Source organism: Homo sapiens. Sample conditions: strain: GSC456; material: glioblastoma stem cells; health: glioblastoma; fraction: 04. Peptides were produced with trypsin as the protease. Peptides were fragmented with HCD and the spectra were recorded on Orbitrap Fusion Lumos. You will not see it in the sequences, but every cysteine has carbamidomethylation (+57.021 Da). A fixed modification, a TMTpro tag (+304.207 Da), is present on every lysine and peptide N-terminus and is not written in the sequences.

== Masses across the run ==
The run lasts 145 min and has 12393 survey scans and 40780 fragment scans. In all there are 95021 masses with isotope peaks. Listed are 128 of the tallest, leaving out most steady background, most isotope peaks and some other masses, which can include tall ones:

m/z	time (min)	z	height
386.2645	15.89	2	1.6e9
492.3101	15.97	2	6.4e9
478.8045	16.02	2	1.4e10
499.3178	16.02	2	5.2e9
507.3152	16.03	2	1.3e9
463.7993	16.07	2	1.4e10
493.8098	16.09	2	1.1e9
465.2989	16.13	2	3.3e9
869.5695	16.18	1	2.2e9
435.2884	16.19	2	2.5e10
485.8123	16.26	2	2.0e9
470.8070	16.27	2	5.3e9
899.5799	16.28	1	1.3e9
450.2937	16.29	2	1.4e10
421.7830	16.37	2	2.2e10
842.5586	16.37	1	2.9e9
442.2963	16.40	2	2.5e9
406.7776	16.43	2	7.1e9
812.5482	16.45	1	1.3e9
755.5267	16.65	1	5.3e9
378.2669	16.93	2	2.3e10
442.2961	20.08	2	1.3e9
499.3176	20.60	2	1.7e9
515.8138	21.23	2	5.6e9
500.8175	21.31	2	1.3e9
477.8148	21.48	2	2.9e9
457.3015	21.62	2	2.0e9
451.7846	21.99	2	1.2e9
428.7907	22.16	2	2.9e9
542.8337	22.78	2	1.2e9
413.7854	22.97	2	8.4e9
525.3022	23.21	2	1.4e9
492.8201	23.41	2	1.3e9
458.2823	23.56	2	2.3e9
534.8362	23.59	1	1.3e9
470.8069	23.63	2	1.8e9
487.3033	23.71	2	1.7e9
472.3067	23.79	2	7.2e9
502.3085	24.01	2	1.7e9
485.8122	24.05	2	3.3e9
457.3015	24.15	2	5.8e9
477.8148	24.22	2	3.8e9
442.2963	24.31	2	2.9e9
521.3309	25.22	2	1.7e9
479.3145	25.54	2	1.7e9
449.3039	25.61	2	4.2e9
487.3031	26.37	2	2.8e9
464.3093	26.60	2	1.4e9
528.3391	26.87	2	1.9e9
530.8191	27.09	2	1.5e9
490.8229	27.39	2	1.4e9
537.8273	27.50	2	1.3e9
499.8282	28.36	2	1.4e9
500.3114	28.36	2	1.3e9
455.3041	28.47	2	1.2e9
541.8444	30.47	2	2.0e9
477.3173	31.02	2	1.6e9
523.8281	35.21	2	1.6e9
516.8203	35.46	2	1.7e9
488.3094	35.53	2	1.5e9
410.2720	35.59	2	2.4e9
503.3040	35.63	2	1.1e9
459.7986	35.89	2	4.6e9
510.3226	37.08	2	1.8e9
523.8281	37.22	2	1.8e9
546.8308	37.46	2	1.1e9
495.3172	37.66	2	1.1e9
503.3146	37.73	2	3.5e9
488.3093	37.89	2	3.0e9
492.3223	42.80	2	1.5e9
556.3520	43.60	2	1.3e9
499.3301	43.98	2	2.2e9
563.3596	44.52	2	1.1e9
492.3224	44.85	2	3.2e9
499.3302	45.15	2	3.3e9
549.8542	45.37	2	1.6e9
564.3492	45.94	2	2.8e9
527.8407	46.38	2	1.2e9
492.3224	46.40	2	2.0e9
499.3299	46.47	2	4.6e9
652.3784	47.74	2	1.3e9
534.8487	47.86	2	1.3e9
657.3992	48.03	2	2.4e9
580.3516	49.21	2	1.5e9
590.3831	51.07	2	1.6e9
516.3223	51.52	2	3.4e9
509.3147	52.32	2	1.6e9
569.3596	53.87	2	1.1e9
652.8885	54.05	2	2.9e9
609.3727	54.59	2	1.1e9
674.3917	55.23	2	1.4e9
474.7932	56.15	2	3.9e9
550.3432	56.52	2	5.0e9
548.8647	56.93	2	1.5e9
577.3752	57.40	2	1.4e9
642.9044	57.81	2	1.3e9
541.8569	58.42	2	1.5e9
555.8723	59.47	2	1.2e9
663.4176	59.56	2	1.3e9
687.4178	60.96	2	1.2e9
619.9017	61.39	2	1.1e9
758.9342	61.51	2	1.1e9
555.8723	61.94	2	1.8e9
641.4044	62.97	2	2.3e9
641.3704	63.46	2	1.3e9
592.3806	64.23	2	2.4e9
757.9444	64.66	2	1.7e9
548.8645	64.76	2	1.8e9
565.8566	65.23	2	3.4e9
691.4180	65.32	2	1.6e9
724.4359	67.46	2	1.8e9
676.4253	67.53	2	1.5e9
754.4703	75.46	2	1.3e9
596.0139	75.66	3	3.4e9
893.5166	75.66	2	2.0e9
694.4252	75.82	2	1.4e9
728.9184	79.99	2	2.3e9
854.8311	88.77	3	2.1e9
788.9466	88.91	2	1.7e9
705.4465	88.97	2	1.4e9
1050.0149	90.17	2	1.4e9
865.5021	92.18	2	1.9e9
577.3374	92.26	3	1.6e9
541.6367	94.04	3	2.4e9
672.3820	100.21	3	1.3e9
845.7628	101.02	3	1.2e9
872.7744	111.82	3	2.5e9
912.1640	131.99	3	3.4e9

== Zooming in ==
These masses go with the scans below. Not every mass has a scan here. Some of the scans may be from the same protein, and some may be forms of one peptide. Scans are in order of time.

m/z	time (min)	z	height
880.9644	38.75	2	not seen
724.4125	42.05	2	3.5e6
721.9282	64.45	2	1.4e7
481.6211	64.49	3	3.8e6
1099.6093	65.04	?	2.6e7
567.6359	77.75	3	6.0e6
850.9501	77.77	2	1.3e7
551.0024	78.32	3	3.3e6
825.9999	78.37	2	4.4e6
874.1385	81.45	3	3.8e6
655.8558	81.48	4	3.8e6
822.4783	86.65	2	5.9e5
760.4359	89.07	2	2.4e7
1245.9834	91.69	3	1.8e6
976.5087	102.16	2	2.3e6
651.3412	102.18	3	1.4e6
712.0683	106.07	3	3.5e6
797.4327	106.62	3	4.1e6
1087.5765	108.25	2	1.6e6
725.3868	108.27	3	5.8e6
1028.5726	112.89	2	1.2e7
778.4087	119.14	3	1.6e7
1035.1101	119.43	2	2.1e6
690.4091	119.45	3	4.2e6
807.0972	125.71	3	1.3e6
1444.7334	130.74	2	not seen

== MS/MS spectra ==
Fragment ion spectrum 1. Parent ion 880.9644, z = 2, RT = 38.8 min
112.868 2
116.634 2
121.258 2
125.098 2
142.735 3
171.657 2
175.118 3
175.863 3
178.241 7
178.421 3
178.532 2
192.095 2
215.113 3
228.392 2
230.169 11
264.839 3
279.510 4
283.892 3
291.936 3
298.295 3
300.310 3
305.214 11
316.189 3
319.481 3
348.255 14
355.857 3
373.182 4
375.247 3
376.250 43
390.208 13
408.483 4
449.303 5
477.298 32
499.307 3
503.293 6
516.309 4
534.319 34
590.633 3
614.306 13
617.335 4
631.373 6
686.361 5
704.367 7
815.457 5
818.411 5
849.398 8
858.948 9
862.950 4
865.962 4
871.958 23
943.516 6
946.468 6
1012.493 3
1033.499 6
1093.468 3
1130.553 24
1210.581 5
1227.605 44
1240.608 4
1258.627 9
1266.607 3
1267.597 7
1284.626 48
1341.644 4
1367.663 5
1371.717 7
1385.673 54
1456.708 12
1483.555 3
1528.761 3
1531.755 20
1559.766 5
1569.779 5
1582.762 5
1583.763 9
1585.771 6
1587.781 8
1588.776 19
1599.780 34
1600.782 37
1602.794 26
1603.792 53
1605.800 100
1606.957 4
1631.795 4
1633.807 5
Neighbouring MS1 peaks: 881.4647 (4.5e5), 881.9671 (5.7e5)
Ranking:
- ATGPPSQNSNIGTGR (prob. 99%)
Protein: G patch domain-containing protein 8 (GPATCH8, Q9UKJ3)
Labelled peaks: 175.118 y(1), 215.113 y(2)-NH3, 305.214 whole tag, 348.255 a(1), 373.182 y(4)-NH3, 376.250 b(1), 390.208 y(4), 449.303 a(2), 477.298 b(2), 503.293 y(5), 516.309 b(3)-H2O, 534.319 b(3), 614.306 y(12)^2+, 617.335 y(6), 631.373 b(4), 686.361 y(7)-H2O, 704.367 y(7), 815.457 b(6), 818.411 y(8), 871.958 p-H2O^2+, 943.516 b(7), 946.468 y(9), 1033.499 y(10), 1130.553 y(11), 1210.581 y(12)-NH3, 1227.605 y(12), 1258.627 b(10), 1266.607 y(13)-H2O, 1267.597 y(13)-NH3, 1284.626 y(13), 1367.663 y(14)-H2O, 1371.717 b(11), 1385.673 y(14), 1569.779 b(14)-NH3

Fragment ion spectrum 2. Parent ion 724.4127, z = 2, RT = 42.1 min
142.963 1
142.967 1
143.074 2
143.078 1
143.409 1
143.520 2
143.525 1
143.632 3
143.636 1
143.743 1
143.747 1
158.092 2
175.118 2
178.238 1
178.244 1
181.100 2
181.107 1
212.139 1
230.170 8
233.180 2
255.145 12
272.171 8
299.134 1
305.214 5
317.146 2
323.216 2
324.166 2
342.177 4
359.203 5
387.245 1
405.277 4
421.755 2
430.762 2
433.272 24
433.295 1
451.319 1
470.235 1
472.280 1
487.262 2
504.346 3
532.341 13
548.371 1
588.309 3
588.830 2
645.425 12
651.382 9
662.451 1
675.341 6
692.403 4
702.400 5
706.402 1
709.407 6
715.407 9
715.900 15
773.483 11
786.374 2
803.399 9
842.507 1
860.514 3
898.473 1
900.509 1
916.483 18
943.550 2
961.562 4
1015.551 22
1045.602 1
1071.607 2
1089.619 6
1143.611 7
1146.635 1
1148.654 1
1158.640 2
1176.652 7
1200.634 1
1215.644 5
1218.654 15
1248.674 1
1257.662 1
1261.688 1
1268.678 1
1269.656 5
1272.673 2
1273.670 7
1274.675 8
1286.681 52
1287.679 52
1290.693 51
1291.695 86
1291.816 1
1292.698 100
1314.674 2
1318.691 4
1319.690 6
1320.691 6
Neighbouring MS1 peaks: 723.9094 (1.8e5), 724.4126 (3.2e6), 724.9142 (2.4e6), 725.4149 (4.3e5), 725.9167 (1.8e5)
Ranking:
- QVLQSTQSPR (prob. 99%)
Protein: PALM2-AKAP2 fusion protein (PALM2AKAP2, Q9Y2D5)
Labelled peaks: 158.092 y(1)-NH3, 175.118 y(1), 255.145 y(2)-NH3, 272.171 y(2), 299.134 int QST-H2O, 305.214 whole tag, 317.146 int QST, 342.177 y(3)-NH3, 359.203 y(3), 405.277 a(1), 433.272 b(1), 470.235 y(4)-NH3, 487.262 y(4), 504.346 a(2), 532.341 b(2), 588.309 y(5), 645.425 b(3), 675.341 y(6), 715.407 p-H2O^2+, 715.900 p-NH3^2+, 773.483 b(4), 786.374 y(7)-NH3, 803.399 y(7), 842.507 b(5)-H2O, 860.514 b(5), 898.473 y(8)-H2O, 916.483 y(8), 943.550 b(6)-H2O, 961.562 b(6), 1015.551 y(9), 1071.607 b(7)-H2O, 1089.619 b(7), 1148.654 a(8), 1158.640 b(8)-H2O, 1176.652 b(8)

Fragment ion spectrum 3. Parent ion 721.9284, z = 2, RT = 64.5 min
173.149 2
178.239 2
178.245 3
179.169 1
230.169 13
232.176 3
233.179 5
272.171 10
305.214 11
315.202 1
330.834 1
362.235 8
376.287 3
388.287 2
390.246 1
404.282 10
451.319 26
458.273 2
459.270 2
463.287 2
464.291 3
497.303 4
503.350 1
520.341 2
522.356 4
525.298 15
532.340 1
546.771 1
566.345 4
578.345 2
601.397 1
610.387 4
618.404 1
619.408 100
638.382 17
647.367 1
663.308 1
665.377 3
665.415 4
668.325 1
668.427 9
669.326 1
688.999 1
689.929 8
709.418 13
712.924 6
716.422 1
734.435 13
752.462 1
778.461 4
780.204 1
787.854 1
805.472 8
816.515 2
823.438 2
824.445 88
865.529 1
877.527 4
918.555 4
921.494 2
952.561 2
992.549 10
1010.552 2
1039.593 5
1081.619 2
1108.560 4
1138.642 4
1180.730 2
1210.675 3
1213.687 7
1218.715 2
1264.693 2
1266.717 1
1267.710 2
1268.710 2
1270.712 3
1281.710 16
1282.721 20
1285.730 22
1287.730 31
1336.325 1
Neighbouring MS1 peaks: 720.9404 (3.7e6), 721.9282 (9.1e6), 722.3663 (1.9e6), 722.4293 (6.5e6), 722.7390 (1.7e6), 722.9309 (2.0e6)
Ranking:
- GYLADPAK (prob. 99%)
Protein: Large ribosomal subunit protein uL15m (MRPL15, Q9P015)
Labelled peaks: 305.214 whole tag, 362.235 b(1), 451.319 y(1), 497.303 a(2), 522.356 y(2), 525.298 b(2), 601.397 y(3)-H2O, 610.387 a(3), 619.408 y(3), 638.382 b(3), 709.418 b(4), 712.924 p-H2O^2+, 716.422 y(4)-H2O, 734.435 y(4), 805.472 y(5), 824.445 b(5), 918.555 y(6), 921.494 b(6), 1081.619 y(7)

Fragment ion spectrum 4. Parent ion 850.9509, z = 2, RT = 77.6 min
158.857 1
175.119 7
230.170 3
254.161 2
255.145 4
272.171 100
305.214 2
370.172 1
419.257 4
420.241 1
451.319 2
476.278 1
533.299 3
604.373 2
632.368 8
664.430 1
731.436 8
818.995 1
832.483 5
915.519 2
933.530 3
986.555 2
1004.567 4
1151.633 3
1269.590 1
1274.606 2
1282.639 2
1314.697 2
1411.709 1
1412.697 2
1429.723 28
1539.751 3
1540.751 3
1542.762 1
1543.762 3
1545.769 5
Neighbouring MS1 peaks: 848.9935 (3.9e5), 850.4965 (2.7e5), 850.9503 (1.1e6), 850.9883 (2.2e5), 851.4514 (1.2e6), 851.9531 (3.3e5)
Ranking:
- NGGVVTTAFYDPR (prob. 99%)
Protein: Large ribosomal subunit protein uL15m (MRPL15, Q9P015)
Labelled peaks: 175.119 y(1), 254.161 y(2)-H2O, 255.145 y(2)-NH3, 272.171 y(2), 305.214 whole tag, 370.172 y(3)-NH3, 419.257 b(1), 476.278 b(2), 533.299 b(3), 604.373 a(4), 632.368 b(4), 731.436 b(5), 832.483 b(6), 915.519 b(7)-H2O, 933.530 b(7), 986.555 b(8)-H2O, 1004.567 b(8), 1151.633 b(9), 1282.639 y(12), 1314.697 b(10), 1411.709 b(11)-H2O, 1412.697 b(11)-NH3, 1429.723 b(11)

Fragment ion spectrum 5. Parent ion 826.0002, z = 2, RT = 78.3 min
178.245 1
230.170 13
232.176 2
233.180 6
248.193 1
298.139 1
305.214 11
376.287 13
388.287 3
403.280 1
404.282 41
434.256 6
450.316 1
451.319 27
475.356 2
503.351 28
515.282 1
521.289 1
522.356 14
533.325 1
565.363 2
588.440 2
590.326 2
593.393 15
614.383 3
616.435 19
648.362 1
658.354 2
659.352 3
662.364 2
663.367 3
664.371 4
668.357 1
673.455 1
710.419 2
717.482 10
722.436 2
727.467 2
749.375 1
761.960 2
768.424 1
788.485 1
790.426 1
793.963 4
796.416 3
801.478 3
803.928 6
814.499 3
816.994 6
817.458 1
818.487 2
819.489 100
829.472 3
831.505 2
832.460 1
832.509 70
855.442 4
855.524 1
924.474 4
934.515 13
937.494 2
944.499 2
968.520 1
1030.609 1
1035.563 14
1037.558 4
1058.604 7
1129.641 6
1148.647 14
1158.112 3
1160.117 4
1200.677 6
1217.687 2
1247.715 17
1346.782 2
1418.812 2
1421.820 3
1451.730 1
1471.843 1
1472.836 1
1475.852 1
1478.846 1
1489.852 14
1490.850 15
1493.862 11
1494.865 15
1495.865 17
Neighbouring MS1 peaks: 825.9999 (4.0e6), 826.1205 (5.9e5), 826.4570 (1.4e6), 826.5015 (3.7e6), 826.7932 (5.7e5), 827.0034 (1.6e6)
Ranking:
- VVLTDPEAAK (prob. 99%)
Protein: Lysosomal acid glucosylceramidase (GBA1, P04062)
Labelled peaks: 298.139 int PEA, 305.214 whole tag, 376.287 a(1), 404.282 b(1), 451.319 y(1), 475.356 a(2), 503.351 b(2), 522.356 y(2), 588.440 a(3), 593.393 y(3), 616.435 b(3), 717.482 b(4), 722.436 y(4), 801.478 y(5)-H2O, 814.499 b(5)-H2O, 816.994 p-H2O^2+, 819.489 y(5), 832.509 b(5), 934.515 y(6), 1030.609 a(7), 1035.563 y(7), 1058.604 b(7), 1129.641 b(8), 1148.647 y(8), 1200.677 b(9), 1247.715 y(9)
Probable co-eluting peptide: EVQEFYKDTYNK (3+, m/z 826.12): 533.325 b(2), 565.363 y(2), 790.426 b(4), 829.472 y(4), 937.494 b(5), 944.499 y(5)

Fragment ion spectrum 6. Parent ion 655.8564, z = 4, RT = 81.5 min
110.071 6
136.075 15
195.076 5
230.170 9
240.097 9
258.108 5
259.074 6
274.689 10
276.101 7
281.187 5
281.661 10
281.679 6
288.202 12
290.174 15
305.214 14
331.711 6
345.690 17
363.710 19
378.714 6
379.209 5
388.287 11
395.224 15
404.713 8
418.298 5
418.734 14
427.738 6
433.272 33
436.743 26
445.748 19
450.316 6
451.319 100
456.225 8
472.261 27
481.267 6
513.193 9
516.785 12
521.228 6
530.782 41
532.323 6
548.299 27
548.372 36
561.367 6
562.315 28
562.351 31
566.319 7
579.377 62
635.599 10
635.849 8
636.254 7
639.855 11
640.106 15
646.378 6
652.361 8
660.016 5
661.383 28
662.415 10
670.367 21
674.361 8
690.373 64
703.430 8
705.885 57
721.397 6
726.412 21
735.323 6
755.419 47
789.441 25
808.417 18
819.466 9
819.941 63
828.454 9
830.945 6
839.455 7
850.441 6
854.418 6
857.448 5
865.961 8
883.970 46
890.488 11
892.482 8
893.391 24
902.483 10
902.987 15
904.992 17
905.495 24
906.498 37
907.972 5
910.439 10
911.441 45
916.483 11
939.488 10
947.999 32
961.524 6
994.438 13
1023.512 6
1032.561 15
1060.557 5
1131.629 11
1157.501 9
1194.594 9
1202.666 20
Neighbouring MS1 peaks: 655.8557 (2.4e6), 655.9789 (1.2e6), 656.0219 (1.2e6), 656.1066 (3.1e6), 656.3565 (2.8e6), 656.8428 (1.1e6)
Ranking:
- QEQVTAAVAHAVEQQM[Oxidation]QK (prob. 99%)
Protein: Calcium homeostasis endoplasmic reticulum protein (CHERP, Q8IWX8)
Labelled peaks: 110.071 Imm-H, 240.097 int EQ-H2O, 258.108 int EQ, 276.101 int QM[Oxidation], 281.679 y(2)-NH3^2+, 305.214 whole tag, 331.711 y(3)-CH4SO^2+, 363.710 y(3)^2+, 379.209 int AVAH, 427.738 y(4)^2+, 433.272 b(1), 451.319 y(1), 561.367 y(2)-H2O, 562.315 b(2), 562.351 y(2)-NH3, 579.377 y(2), 639.855 p-CH4SO^4+, 640.106 p-CH4SO^4+ M+1, 662.415 y(3)-CH4SO, 670.367 b(10)^2+, 690.373 b(3), 705.885 b(11)^2+, 726.412 y(3), 755.419 b(12)^2+, 789.441 b(4), 819.941 b(13)^2+, 857.448 y(13)-NH3^2+, 865.961 y(13)^2+, 883.970 b(14)^2+, 890.488 b(5), 907.972 y(14)-NH3^2+, 916.483 y(14)^2+, 939.488 b(15)-NH3^2+, 947.999 b(15)^2+, 961.524 b(6), 1032.561 b(7), 1131.629 b(8), 1202.666 b(9)

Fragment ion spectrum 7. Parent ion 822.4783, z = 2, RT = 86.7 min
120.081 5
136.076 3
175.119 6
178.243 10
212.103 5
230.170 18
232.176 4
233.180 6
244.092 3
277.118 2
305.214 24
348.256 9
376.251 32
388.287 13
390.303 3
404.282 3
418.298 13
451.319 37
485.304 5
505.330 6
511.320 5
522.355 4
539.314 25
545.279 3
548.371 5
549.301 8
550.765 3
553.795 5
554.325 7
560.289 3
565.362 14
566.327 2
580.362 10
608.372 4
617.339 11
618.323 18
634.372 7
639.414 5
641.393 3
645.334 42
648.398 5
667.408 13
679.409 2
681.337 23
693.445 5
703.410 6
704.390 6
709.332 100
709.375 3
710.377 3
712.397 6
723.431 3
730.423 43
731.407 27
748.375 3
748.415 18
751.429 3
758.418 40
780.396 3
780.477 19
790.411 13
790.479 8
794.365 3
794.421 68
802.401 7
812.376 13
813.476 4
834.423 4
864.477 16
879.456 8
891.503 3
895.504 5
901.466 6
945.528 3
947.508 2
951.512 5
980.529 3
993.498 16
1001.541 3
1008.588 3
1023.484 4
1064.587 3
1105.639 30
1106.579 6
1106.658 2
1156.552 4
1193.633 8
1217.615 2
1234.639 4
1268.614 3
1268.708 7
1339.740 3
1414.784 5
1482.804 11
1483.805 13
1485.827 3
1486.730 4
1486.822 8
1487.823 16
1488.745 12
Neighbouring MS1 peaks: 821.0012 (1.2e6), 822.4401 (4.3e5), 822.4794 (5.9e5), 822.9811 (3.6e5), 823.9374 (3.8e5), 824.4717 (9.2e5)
Ranking:
- AYPLDSLEK (prob. 99%)
Protein: Rab GTPase-binding effector protein 2 (RABEP2, Q9H5N1)
Labelled peaks: 136.076 Imm-Y, 305.214 whole tag, 348.256 a(1), 376.251 b(1), 451.319 y(1), 511.320 a(2), 539.314 b(2), 580.362 y(2), 608.372 a(3), 693.445 y(3), 780.477 y(4), 813.476 p-H2O^2+, 864.477 b(5), 895.504 y(5), 951.512 b(6), 1008.588 y(6), 1064.587 b(7), 1105.639 y(7), 1193.633 b(8), 1268.708 y(8)

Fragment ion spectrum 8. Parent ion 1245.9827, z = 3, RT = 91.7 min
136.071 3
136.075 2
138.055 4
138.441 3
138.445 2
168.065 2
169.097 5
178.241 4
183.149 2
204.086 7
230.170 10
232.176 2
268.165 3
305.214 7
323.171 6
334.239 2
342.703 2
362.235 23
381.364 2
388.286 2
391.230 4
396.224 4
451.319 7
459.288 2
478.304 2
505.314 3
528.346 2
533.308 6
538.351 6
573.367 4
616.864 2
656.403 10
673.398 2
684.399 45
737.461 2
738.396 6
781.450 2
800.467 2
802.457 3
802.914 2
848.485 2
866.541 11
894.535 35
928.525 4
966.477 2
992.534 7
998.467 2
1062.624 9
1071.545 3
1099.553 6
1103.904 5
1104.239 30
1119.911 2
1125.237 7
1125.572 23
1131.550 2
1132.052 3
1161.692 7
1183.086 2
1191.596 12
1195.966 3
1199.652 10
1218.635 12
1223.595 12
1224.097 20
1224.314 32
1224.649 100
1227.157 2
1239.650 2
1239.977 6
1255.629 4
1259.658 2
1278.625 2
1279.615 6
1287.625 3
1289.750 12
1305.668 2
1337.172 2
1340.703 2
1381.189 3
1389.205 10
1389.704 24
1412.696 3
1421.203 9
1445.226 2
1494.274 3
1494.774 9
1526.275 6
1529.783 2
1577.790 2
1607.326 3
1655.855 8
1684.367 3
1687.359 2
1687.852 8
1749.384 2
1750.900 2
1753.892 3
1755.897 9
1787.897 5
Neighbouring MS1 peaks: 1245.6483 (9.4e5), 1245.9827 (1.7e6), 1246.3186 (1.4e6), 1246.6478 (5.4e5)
Ranking:
- GPPQPLPAVQPSGPINM[Oxidation]EETRPEGSYFSK picked at isotope +1 (prob. 95%)
Protein: PALM2-AKAP2 fusion protein (PALM2AKAP2, Q9Y2D5)
Labelled peaks: 136.075 Imm-Y, 268.165 int PAV, 305.214 whole tag, 323.171 int PPQ, 334.239 a(1), 362.235 b(1), 396.224 int PAVQ, 451.319 y(1), 459.288 b(2), 478.304 int PLPAV, 528.346 a(3), 533.308 int PPQPL, 538.351 y(2), 656.403 a(4), 684.399 b(4), 738.396 y(10)^2+, 781.450 b(5), 802.914 y(11)^2+, 848.485 y(4), 866.541 a(6), 894.535 b(6), 992.534 y(6), 1062.624 b(8), 1099.553 y(17)-CH4SO^2+, 1125.237 y(28)^3+, 1125.572 y(28)^3+ M+1, 1131.550 y(17)^2+, 1132.052 y(17)^2+ M+1, 1161.692 b(9), 1191.596 y(19)-CH4SO^2+, 1218.635 y(8), 1223.595 y(19)^2+, 1224.097 y(19)^2+ M+1, 1224.314 p-CH4SO^3+, 1224.649 p-CH4SO^3+ M+1, 1239.650 p-H2O^3+, 1239.977 p-NH3^3+, 1255.629 y(20)-CH4SO^2+, 1278.625 y(20)-H2O^2+, 1287.625 y(20)^2+, 1289.750 b(10), 1389.205 y(23)-CH4SO^2+, 1389.704 y(23)-CH4SO^2+ M+1, 1412.696 y(23)-NH3^2+, 1421.203 y(23)^2+, 1494.274 y(25)-CH4SO^2+, 1494.774 y(25)-CH4SO^2+ M+1, 1526.275 y(25)^2+, 1687.359 y(28)^2+, 1687.852 y(28)^2+ M+1

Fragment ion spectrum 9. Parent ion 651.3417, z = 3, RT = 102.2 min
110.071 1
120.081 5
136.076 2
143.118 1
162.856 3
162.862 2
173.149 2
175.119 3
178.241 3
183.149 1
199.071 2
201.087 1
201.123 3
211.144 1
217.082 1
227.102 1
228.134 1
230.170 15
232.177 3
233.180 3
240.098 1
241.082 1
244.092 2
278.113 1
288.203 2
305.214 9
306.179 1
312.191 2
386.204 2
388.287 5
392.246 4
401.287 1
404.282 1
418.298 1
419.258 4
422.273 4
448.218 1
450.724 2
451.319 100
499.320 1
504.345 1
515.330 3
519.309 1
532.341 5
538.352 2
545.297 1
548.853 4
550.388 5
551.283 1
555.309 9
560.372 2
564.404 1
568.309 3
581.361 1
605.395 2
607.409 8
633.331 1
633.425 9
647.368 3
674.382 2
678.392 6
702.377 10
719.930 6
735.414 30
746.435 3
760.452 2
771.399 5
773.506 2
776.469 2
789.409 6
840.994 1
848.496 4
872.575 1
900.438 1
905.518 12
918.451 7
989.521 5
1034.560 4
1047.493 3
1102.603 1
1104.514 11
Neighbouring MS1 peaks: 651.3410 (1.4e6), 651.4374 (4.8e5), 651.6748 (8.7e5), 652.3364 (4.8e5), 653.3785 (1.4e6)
Ranking:
- SYFSEEGIGYNIIR (prob. 99%)
Protein: Lysosomal acid glucosylceramidase (GBA1, P04062)
Labelled peaks: 120.081 Imm-F, 136.076 Imm-Y, 175.119 y(1), 228.134 int GIG, 288.203 y(2), 305.214 whole tag, 392.246 b(1), 401.287 y(3), 448.218 int IGYN, 515.330 y(4), 555.309 b(2), 674.382 a(3), 678.392 y(5), 702.377 b(3), 735.414 y(6), 771.399 b(4)-H2O, 789.409 b(4), 848.496 y(7), 900.438 b(5)-H2O, 905.518 y(8), 918.451 b(5), 1034.560 y(9), 1047.493 b(6), 1104.514 b(7)

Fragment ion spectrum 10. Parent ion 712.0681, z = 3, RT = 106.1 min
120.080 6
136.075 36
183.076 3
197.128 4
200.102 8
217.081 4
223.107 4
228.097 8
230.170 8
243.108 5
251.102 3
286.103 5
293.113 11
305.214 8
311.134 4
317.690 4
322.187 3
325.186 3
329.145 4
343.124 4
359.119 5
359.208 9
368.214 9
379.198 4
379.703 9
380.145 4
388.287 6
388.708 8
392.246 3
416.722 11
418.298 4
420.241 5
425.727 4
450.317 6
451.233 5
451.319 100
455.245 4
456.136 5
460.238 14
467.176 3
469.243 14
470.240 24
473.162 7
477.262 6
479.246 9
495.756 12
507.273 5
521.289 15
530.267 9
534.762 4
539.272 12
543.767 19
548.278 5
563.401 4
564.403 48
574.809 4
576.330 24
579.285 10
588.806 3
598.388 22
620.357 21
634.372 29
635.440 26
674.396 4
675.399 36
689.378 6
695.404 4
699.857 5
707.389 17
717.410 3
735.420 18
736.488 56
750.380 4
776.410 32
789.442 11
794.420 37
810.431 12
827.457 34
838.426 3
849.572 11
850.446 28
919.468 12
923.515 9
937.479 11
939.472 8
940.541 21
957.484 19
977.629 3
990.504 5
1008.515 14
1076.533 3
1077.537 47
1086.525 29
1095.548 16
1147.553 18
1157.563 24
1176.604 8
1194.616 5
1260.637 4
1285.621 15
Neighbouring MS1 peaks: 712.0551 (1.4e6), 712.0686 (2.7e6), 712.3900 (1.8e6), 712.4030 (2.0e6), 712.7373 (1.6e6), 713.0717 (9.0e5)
Ranking:
- DSISSYEAQITALK (prob. 99%)
Protein: Rab GTPase-binding effector protein 2 (RABEP2, Q9H5N1)
Labelled peaks: 136.075 Imm-Y, 305.214 whole tag, 311.134 int EAQ-H2O, 329.145 int EAQ, 380.145 int SYE, 392.246 a(1), 420.241 b(1), 451.319 y(1), 467.176 int SSYE, 507.273 b(2), 564.403 y(2), 620.357 b(3), 635.440 y(3), 689.378 b(4)-H2O, 707.389 b(4), 736.488 y(4), 776.410 b(5)-H2O, 794.420 b(5), 849.572 y(5), 939.472 b(6)-H2O, 957.484 b(6), 977.629 y(6), 1086.525 b(7), 1157.563 b(8), 1285.621 b(9)

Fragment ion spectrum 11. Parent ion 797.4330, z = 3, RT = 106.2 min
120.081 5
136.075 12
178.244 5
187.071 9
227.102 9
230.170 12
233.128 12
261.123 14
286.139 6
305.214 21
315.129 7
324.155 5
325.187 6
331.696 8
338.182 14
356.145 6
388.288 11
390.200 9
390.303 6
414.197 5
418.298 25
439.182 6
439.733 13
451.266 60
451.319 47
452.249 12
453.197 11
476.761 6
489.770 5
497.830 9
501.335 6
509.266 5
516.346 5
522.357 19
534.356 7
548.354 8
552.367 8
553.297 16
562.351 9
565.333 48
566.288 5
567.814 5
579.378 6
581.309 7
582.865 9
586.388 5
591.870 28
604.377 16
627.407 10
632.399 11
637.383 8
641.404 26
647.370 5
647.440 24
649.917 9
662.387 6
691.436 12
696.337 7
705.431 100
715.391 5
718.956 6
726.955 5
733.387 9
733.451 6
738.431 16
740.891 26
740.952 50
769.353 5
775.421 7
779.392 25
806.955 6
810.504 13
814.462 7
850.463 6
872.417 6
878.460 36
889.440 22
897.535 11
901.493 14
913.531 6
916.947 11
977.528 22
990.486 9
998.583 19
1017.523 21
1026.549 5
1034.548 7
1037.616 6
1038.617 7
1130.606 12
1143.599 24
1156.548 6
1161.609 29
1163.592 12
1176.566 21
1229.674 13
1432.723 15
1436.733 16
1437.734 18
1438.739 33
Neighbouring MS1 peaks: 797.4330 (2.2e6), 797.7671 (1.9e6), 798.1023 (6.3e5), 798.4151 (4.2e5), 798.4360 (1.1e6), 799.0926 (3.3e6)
Ranking:
- M[Oxidation]LPPEELVPYYTDAK (prob. 99%)
Protein: Large ribosomal subunit protein uL15m (MRPL15, Q9P015)
Labelled peaks: 136.075 Imm-Y, 305.214 whole tag, 324.155 int PPE, 356.145 int PEE, 451.319 y(1), 452.249 b(1), 453.197 int PPEE, 501.335 b(2)-CH4SO, 522.357 y(2), 565.333 b(2), 581.309 y(7)^2+, 637.383 y(3), 662.387 b(3), 738.431 y(4), 901.493 y(5), 1017.523 b(6), 1130.606 b(7), 1143.599 y(7)-H2O, 1161.609 y(7), 1229.674 b(8)

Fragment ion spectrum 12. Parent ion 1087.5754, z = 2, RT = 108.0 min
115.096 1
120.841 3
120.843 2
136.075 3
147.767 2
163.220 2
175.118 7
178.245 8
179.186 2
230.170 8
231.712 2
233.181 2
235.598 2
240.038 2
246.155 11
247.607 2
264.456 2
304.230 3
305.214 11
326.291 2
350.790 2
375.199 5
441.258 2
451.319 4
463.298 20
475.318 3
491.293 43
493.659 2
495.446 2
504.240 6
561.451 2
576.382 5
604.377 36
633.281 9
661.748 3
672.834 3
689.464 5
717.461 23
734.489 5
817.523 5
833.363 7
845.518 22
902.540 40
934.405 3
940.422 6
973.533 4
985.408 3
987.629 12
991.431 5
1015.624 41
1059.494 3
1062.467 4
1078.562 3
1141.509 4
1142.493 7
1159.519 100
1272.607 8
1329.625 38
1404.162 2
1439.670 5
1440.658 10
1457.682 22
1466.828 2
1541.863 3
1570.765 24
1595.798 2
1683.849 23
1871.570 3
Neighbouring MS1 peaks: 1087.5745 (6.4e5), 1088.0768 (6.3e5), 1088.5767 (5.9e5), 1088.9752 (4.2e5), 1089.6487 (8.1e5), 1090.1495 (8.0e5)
Ranking:
- WLLQGIPAGTAEEEEAR (prob. 99%)
Protein: PALM2-AKAP2 fusion protein (PALM2AKAP2, Q9Y2D5)
Labelled peaks: 175.118 y(1), 246.155 y(2), 305.214 whole tag, 375.199 y(3), 463.298 a(1), 491.293 b(1), 504.240 y(4), 576.382 a(2), 604.377 b(2), 633.281 y(5), 689.464 a(3), 717.461 b(3), 817.523 a(4), 833.363 y(7), 845.518 b(4), 902.540 b(5), 934.405 y(8), 987.629 a(6), 991.431 y(9), 1015.624 b(6), 1062.467 y(10), 1078.562 p-H2O^2+, 1141.509 y(11)-H2O, 1142.493 y(11)-NH3, 1159.519 y(11), 1272.607 y(12), 1329.625 y(13), 1439.670 y(14)-H2O, 1440.658 y(14)-NH3, 1457.682 y(14), 1541.863 b(12), 1570.765 y(15), 1683.849 y(16)

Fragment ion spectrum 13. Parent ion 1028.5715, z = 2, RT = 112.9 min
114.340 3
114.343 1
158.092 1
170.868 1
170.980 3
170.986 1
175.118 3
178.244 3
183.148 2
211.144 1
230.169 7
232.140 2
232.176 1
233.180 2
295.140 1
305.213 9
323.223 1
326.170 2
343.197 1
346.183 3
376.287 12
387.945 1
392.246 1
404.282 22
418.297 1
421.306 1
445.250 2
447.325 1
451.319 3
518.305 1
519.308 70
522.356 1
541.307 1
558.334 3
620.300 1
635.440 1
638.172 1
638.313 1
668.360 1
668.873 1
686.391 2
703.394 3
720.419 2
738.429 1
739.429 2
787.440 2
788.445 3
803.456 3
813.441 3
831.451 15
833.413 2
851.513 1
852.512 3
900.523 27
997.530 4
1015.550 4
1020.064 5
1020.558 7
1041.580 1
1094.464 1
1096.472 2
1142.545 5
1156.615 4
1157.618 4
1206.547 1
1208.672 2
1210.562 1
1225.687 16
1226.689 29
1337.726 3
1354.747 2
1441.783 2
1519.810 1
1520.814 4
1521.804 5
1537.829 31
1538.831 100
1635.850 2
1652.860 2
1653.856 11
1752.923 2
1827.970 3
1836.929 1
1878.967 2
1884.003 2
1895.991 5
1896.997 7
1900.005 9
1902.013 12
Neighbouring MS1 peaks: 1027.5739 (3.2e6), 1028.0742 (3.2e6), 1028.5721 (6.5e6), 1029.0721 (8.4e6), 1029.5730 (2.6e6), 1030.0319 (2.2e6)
Ranking:
- VDPSQPIDLTQLVNGR (prob. 99%)
Protein: Large ribosomal subunit protein uL15m (MRPL15, Q9P015)
Labelled peaks: 158.092 y(1)-NH3, 175.118 y(1), 183.148 int PI-CO, 211.144 int PI, 232.140 y(2), 305.213 whole tag, 326.170 int PID, 343.197 int LTQ, 346.183 y(3), 376.287 a(1), 404.282 b(1), 445.250 y(4), 519.308 b(2), 541.307 y(5)-NH3, 558.334 y(5), 638.313 int PSQPID, 668.360 int PIDLTQ, 686.391 y(6), 703.394 b(4), 787.440 y(7), 803.456 a(5), 813.441 b(5)-H2O, 831.451 b(5), 900.523 y(8), 1015.550 y(9), 1020.064 p-NH3^2+, 1020.558 p-NH3^2+ M+1, 1041.580 b(7), 1156.615 b(8), 1157.618 b(8) M+1, 1225.687 y(11), 1519.810 y(14)-H2O, 1520.814 y(14)-NH3, 1537.829 y(14), 1652.860 y(15)

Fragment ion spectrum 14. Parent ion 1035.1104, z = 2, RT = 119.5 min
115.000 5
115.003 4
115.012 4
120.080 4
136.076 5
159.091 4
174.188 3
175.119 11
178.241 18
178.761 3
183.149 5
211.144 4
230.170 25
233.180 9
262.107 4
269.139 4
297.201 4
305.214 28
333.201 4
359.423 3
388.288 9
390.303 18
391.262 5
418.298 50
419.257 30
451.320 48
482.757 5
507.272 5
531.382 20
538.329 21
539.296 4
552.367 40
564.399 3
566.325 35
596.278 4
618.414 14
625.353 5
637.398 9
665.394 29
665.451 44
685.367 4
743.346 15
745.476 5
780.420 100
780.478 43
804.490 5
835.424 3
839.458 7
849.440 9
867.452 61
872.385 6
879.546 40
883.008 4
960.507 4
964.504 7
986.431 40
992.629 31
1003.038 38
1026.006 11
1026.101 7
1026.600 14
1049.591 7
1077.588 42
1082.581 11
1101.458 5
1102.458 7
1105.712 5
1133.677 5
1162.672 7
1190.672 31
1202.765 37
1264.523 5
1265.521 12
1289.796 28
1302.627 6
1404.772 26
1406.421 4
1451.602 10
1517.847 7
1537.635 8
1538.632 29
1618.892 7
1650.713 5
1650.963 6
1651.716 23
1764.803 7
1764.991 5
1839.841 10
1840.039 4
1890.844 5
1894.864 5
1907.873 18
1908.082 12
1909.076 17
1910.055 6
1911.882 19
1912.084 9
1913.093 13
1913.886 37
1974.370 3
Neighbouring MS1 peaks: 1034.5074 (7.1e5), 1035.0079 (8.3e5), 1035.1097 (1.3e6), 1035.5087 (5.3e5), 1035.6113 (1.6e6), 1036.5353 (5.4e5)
Ranking:
- NFVDSPIIVDITK (prob. 99%)
Protein: Lysosomal acid glucosylceramidase (GBA1, P04062)
Labelled peaks: 120.080 Imm-F, 183.149 int PI-CO, 211.144 int PI, 305.214 whole tag, 391.262 a(1), 419.257 b(1), 451.320 y(1), 538.329 a(2), 552.367 y(2), 566.325 b(2), 637.398 a(3), 665.394 b(3), 665.451 y(3), 780.420 b(4), 780.478 y(4), 839.458 a(5), 849.440 b(5)-H2O, 867.452 b(5), 879.546 y(5), 964.504 b(6), 992.629 y(6), 1026.101 p-H2O^2+, 1026.600 p-NH3^2+, 1049.591 a(7), 1077.588 b(7), 1105.712 y(7), 1162.672 a(8), 1190.672 b(8), 1202.765 y(8), 1289.796 y(9), 1404.772 b(10), 1517.847 b(11), 1618.892 b(12), 1650.963 y(12)

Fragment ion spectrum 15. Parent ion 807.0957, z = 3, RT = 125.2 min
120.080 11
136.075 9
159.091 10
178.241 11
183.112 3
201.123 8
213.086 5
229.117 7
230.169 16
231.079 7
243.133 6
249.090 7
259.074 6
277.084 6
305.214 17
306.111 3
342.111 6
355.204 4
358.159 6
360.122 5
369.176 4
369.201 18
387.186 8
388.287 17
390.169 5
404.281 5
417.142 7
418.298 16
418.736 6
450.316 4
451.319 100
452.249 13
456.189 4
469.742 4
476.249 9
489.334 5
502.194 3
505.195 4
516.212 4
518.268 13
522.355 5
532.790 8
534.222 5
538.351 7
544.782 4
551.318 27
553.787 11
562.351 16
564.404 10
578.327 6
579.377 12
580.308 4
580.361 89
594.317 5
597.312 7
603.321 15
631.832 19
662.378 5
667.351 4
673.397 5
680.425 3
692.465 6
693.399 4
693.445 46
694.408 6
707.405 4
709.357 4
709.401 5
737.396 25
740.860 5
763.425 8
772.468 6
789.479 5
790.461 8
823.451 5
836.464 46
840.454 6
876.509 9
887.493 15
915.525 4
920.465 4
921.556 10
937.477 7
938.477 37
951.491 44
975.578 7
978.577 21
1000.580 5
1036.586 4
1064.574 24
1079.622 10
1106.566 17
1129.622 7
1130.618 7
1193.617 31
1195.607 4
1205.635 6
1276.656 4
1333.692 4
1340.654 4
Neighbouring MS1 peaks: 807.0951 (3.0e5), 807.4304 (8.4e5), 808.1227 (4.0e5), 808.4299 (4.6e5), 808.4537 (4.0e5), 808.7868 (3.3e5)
Ranking:
- M[Oxidation]VWVDLEM[Oxidation]TGLDIEK (prob. 99%)
Protein: Oligoribonuclease, mitochondrial (REXO2, Q9Y3B8)
Labelled peaks: 159.091 Imm-W, 201.123 int DL-CO, 229.117 int DL, 231.079 int M[Oxidation]T-H2O, 243.133 int LE, 249.090 int M[Oxidation]T, 259.074 int EM[Oxidation]-H2O, 277.084 int EM[Oxidation], 305.214 whole tag, 306.111 int M[Oxidation]TG, 358.159 int DLE, 387.186 int TGLD, 390.169 int LEM[Oxidation], 451.319 y(1), 452.249 b(1), 505.195 int DLEM[Oxidation], 551.318 b(2), 562.351 y(2)-H2O, 580.361 y(2), 673.397 b(3)-CH4SO, 693.445 y(3), 709.401 a(3), 737.396 b(3), 772.468 b(4)-CH4SO, 790.461 y(4)-H2O, 836.464 b(4), 887.493 b(5)-CH4SO, 921.556 y(5), 951.491 b(5), 978.577 y(6), 1000.580 b(6)-CH4SO, 1036.586 a(6), 1064.574 b(6), 1079.622 y(7), 1129.622 b(7)-CH4SO, 1130.618 b(7)-CH4SO M+1, 1193.617 b(7), 1276.656 b(8)-CH4SO, 1340.654 b(8)

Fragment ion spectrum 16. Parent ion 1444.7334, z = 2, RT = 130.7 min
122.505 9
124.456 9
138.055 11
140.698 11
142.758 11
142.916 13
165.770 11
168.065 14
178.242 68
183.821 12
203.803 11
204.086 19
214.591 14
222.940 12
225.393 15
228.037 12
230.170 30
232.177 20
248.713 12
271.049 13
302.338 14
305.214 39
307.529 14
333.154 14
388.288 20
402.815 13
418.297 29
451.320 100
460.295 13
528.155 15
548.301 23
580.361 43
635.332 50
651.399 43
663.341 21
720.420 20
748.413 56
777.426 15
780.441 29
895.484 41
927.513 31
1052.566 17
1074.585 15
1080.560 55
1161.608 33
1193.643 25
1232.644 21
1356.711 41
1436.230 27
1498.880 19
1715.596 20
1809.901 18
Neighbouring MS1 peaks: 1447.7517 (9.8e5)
Ranking:
- GGESIFGQLYGDQASFFEAEK (prob. 99%)
Protein: Peptidyl-prolyl cis-trans isomerase-like 4 (PPIL4, Q8WUA2)
Labelled peaks: 305.214 whole tag, 333.154 int FGQ, 451.320 y(1), 548.301 b(3), 580.361 y(2), 635.332 b(4), 651.399 y(3), 720.420 a(5), 748.413 b(5), 780.441 y(4), 895.484 b(6), 927.513 y(5), 1052.566 a(8), 1074.585 y(6), 1080.560 b(8), 1161.608 y(7), 1193.643 b(9), 1232.644 y(8), 1356.711 b(10), 1436.230 p-NH3^2+

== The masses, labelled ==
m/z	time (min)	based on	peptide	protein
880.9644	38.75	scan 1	ATGPPSQNSNIGTGR	GPATCH8
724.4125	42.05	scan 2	QVLQSTQSPR	PALM2AKAP2
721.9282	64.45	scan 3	GYLADPAK	MRPL15
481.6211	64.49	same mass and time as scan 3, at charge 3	GYLADPAK	MRPL15
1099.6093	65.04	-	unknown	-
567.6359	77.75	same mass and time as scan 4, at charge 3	NGGVVTTAFYDPR	MRPL15
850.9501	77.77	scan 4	NGGVVTTAFYDPR	MRPL15
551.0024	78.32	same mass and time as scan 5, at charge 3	VVLTDPEAAK	GBA1
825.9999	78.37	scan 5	VVLTDPEAAK	GBA1
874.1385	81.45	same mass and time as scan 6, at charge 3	QEQVTAAVAHAVEQQM[Oxidation]QK	CHERP
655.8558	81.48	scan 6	QEQVTAAVAHAVEQQM[Oxidation]QK	CHERP
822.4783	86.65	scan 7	AYPLDSLEK	RABEP2
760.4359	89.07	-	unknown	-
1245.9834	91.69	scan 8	GPPQPLPAVQPSGPINM[Oxidation]EETRPEGSYFSK picked at isotope +1	PALM2AKAP2
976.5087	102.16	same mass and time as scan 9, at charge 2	SYFSEEGIGYNIIR	GBA1
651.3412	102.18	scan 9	SYFSEEGIGYNIIR	GBA1
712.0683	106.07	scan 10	DSISSYEAQITALK	RABEP2
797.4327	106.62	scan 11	M[Oxidation]LPPEELVPYYTDAK	MRPL15
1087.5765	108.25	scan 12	WLLQGIPAGTAEEEEAR	PALM2AKAP2
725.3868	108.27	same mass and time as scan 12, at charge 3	WLLQGIPAGTAEEEEAR	PALM2AKAP2
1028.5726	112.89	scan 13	VDPSQPIDLTQLVNGR	MRPL15
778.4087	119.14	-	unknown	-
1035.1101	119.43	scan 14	NFVDSPIIVDITK	GBA1
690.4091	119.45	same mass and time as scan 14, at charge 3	NFVDSPIIVDITK	GBA1
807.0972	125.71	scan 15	M[Oxidation]VWVDLEM[Oxidation]TGLDIEK	REXO2
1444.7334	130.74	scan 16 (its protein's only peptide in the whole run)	GGESIFGQLYGDQASFFEAEK	PPIL4 (rests on one peptide)

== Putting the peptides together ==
- Scans 2, 8 and 12: 3 peptides of PALM2-AKAP2 fusion protein (PALM2AKAP2, Q9Y2D5). These scans cover residues 50-66, 886-914 and 972-981 of its 1103 residues.
- Scans 3, 4, 11 and 13: 4 peptides of Large ribosomal subunit protein uL15m (MRPL15, Q9P015). These scans cover residues 110-125, 170-182, 204-218 and 221-228 of its 296 residues.
- Scans 5, 9 and 14: 3 peptides of Lysosomal acid glucosylceramidase (GBA1, P04062). These scans cover residues 146-159, 333-342 and 435-447 of its 536 residues.
- Scans 7 and 10: 2 peptides of Rab GTPase-binding effector protein 2 (RABEP2, Q9H5N1). These scans cover residues 92-105 and 132-140 of its 569 residues.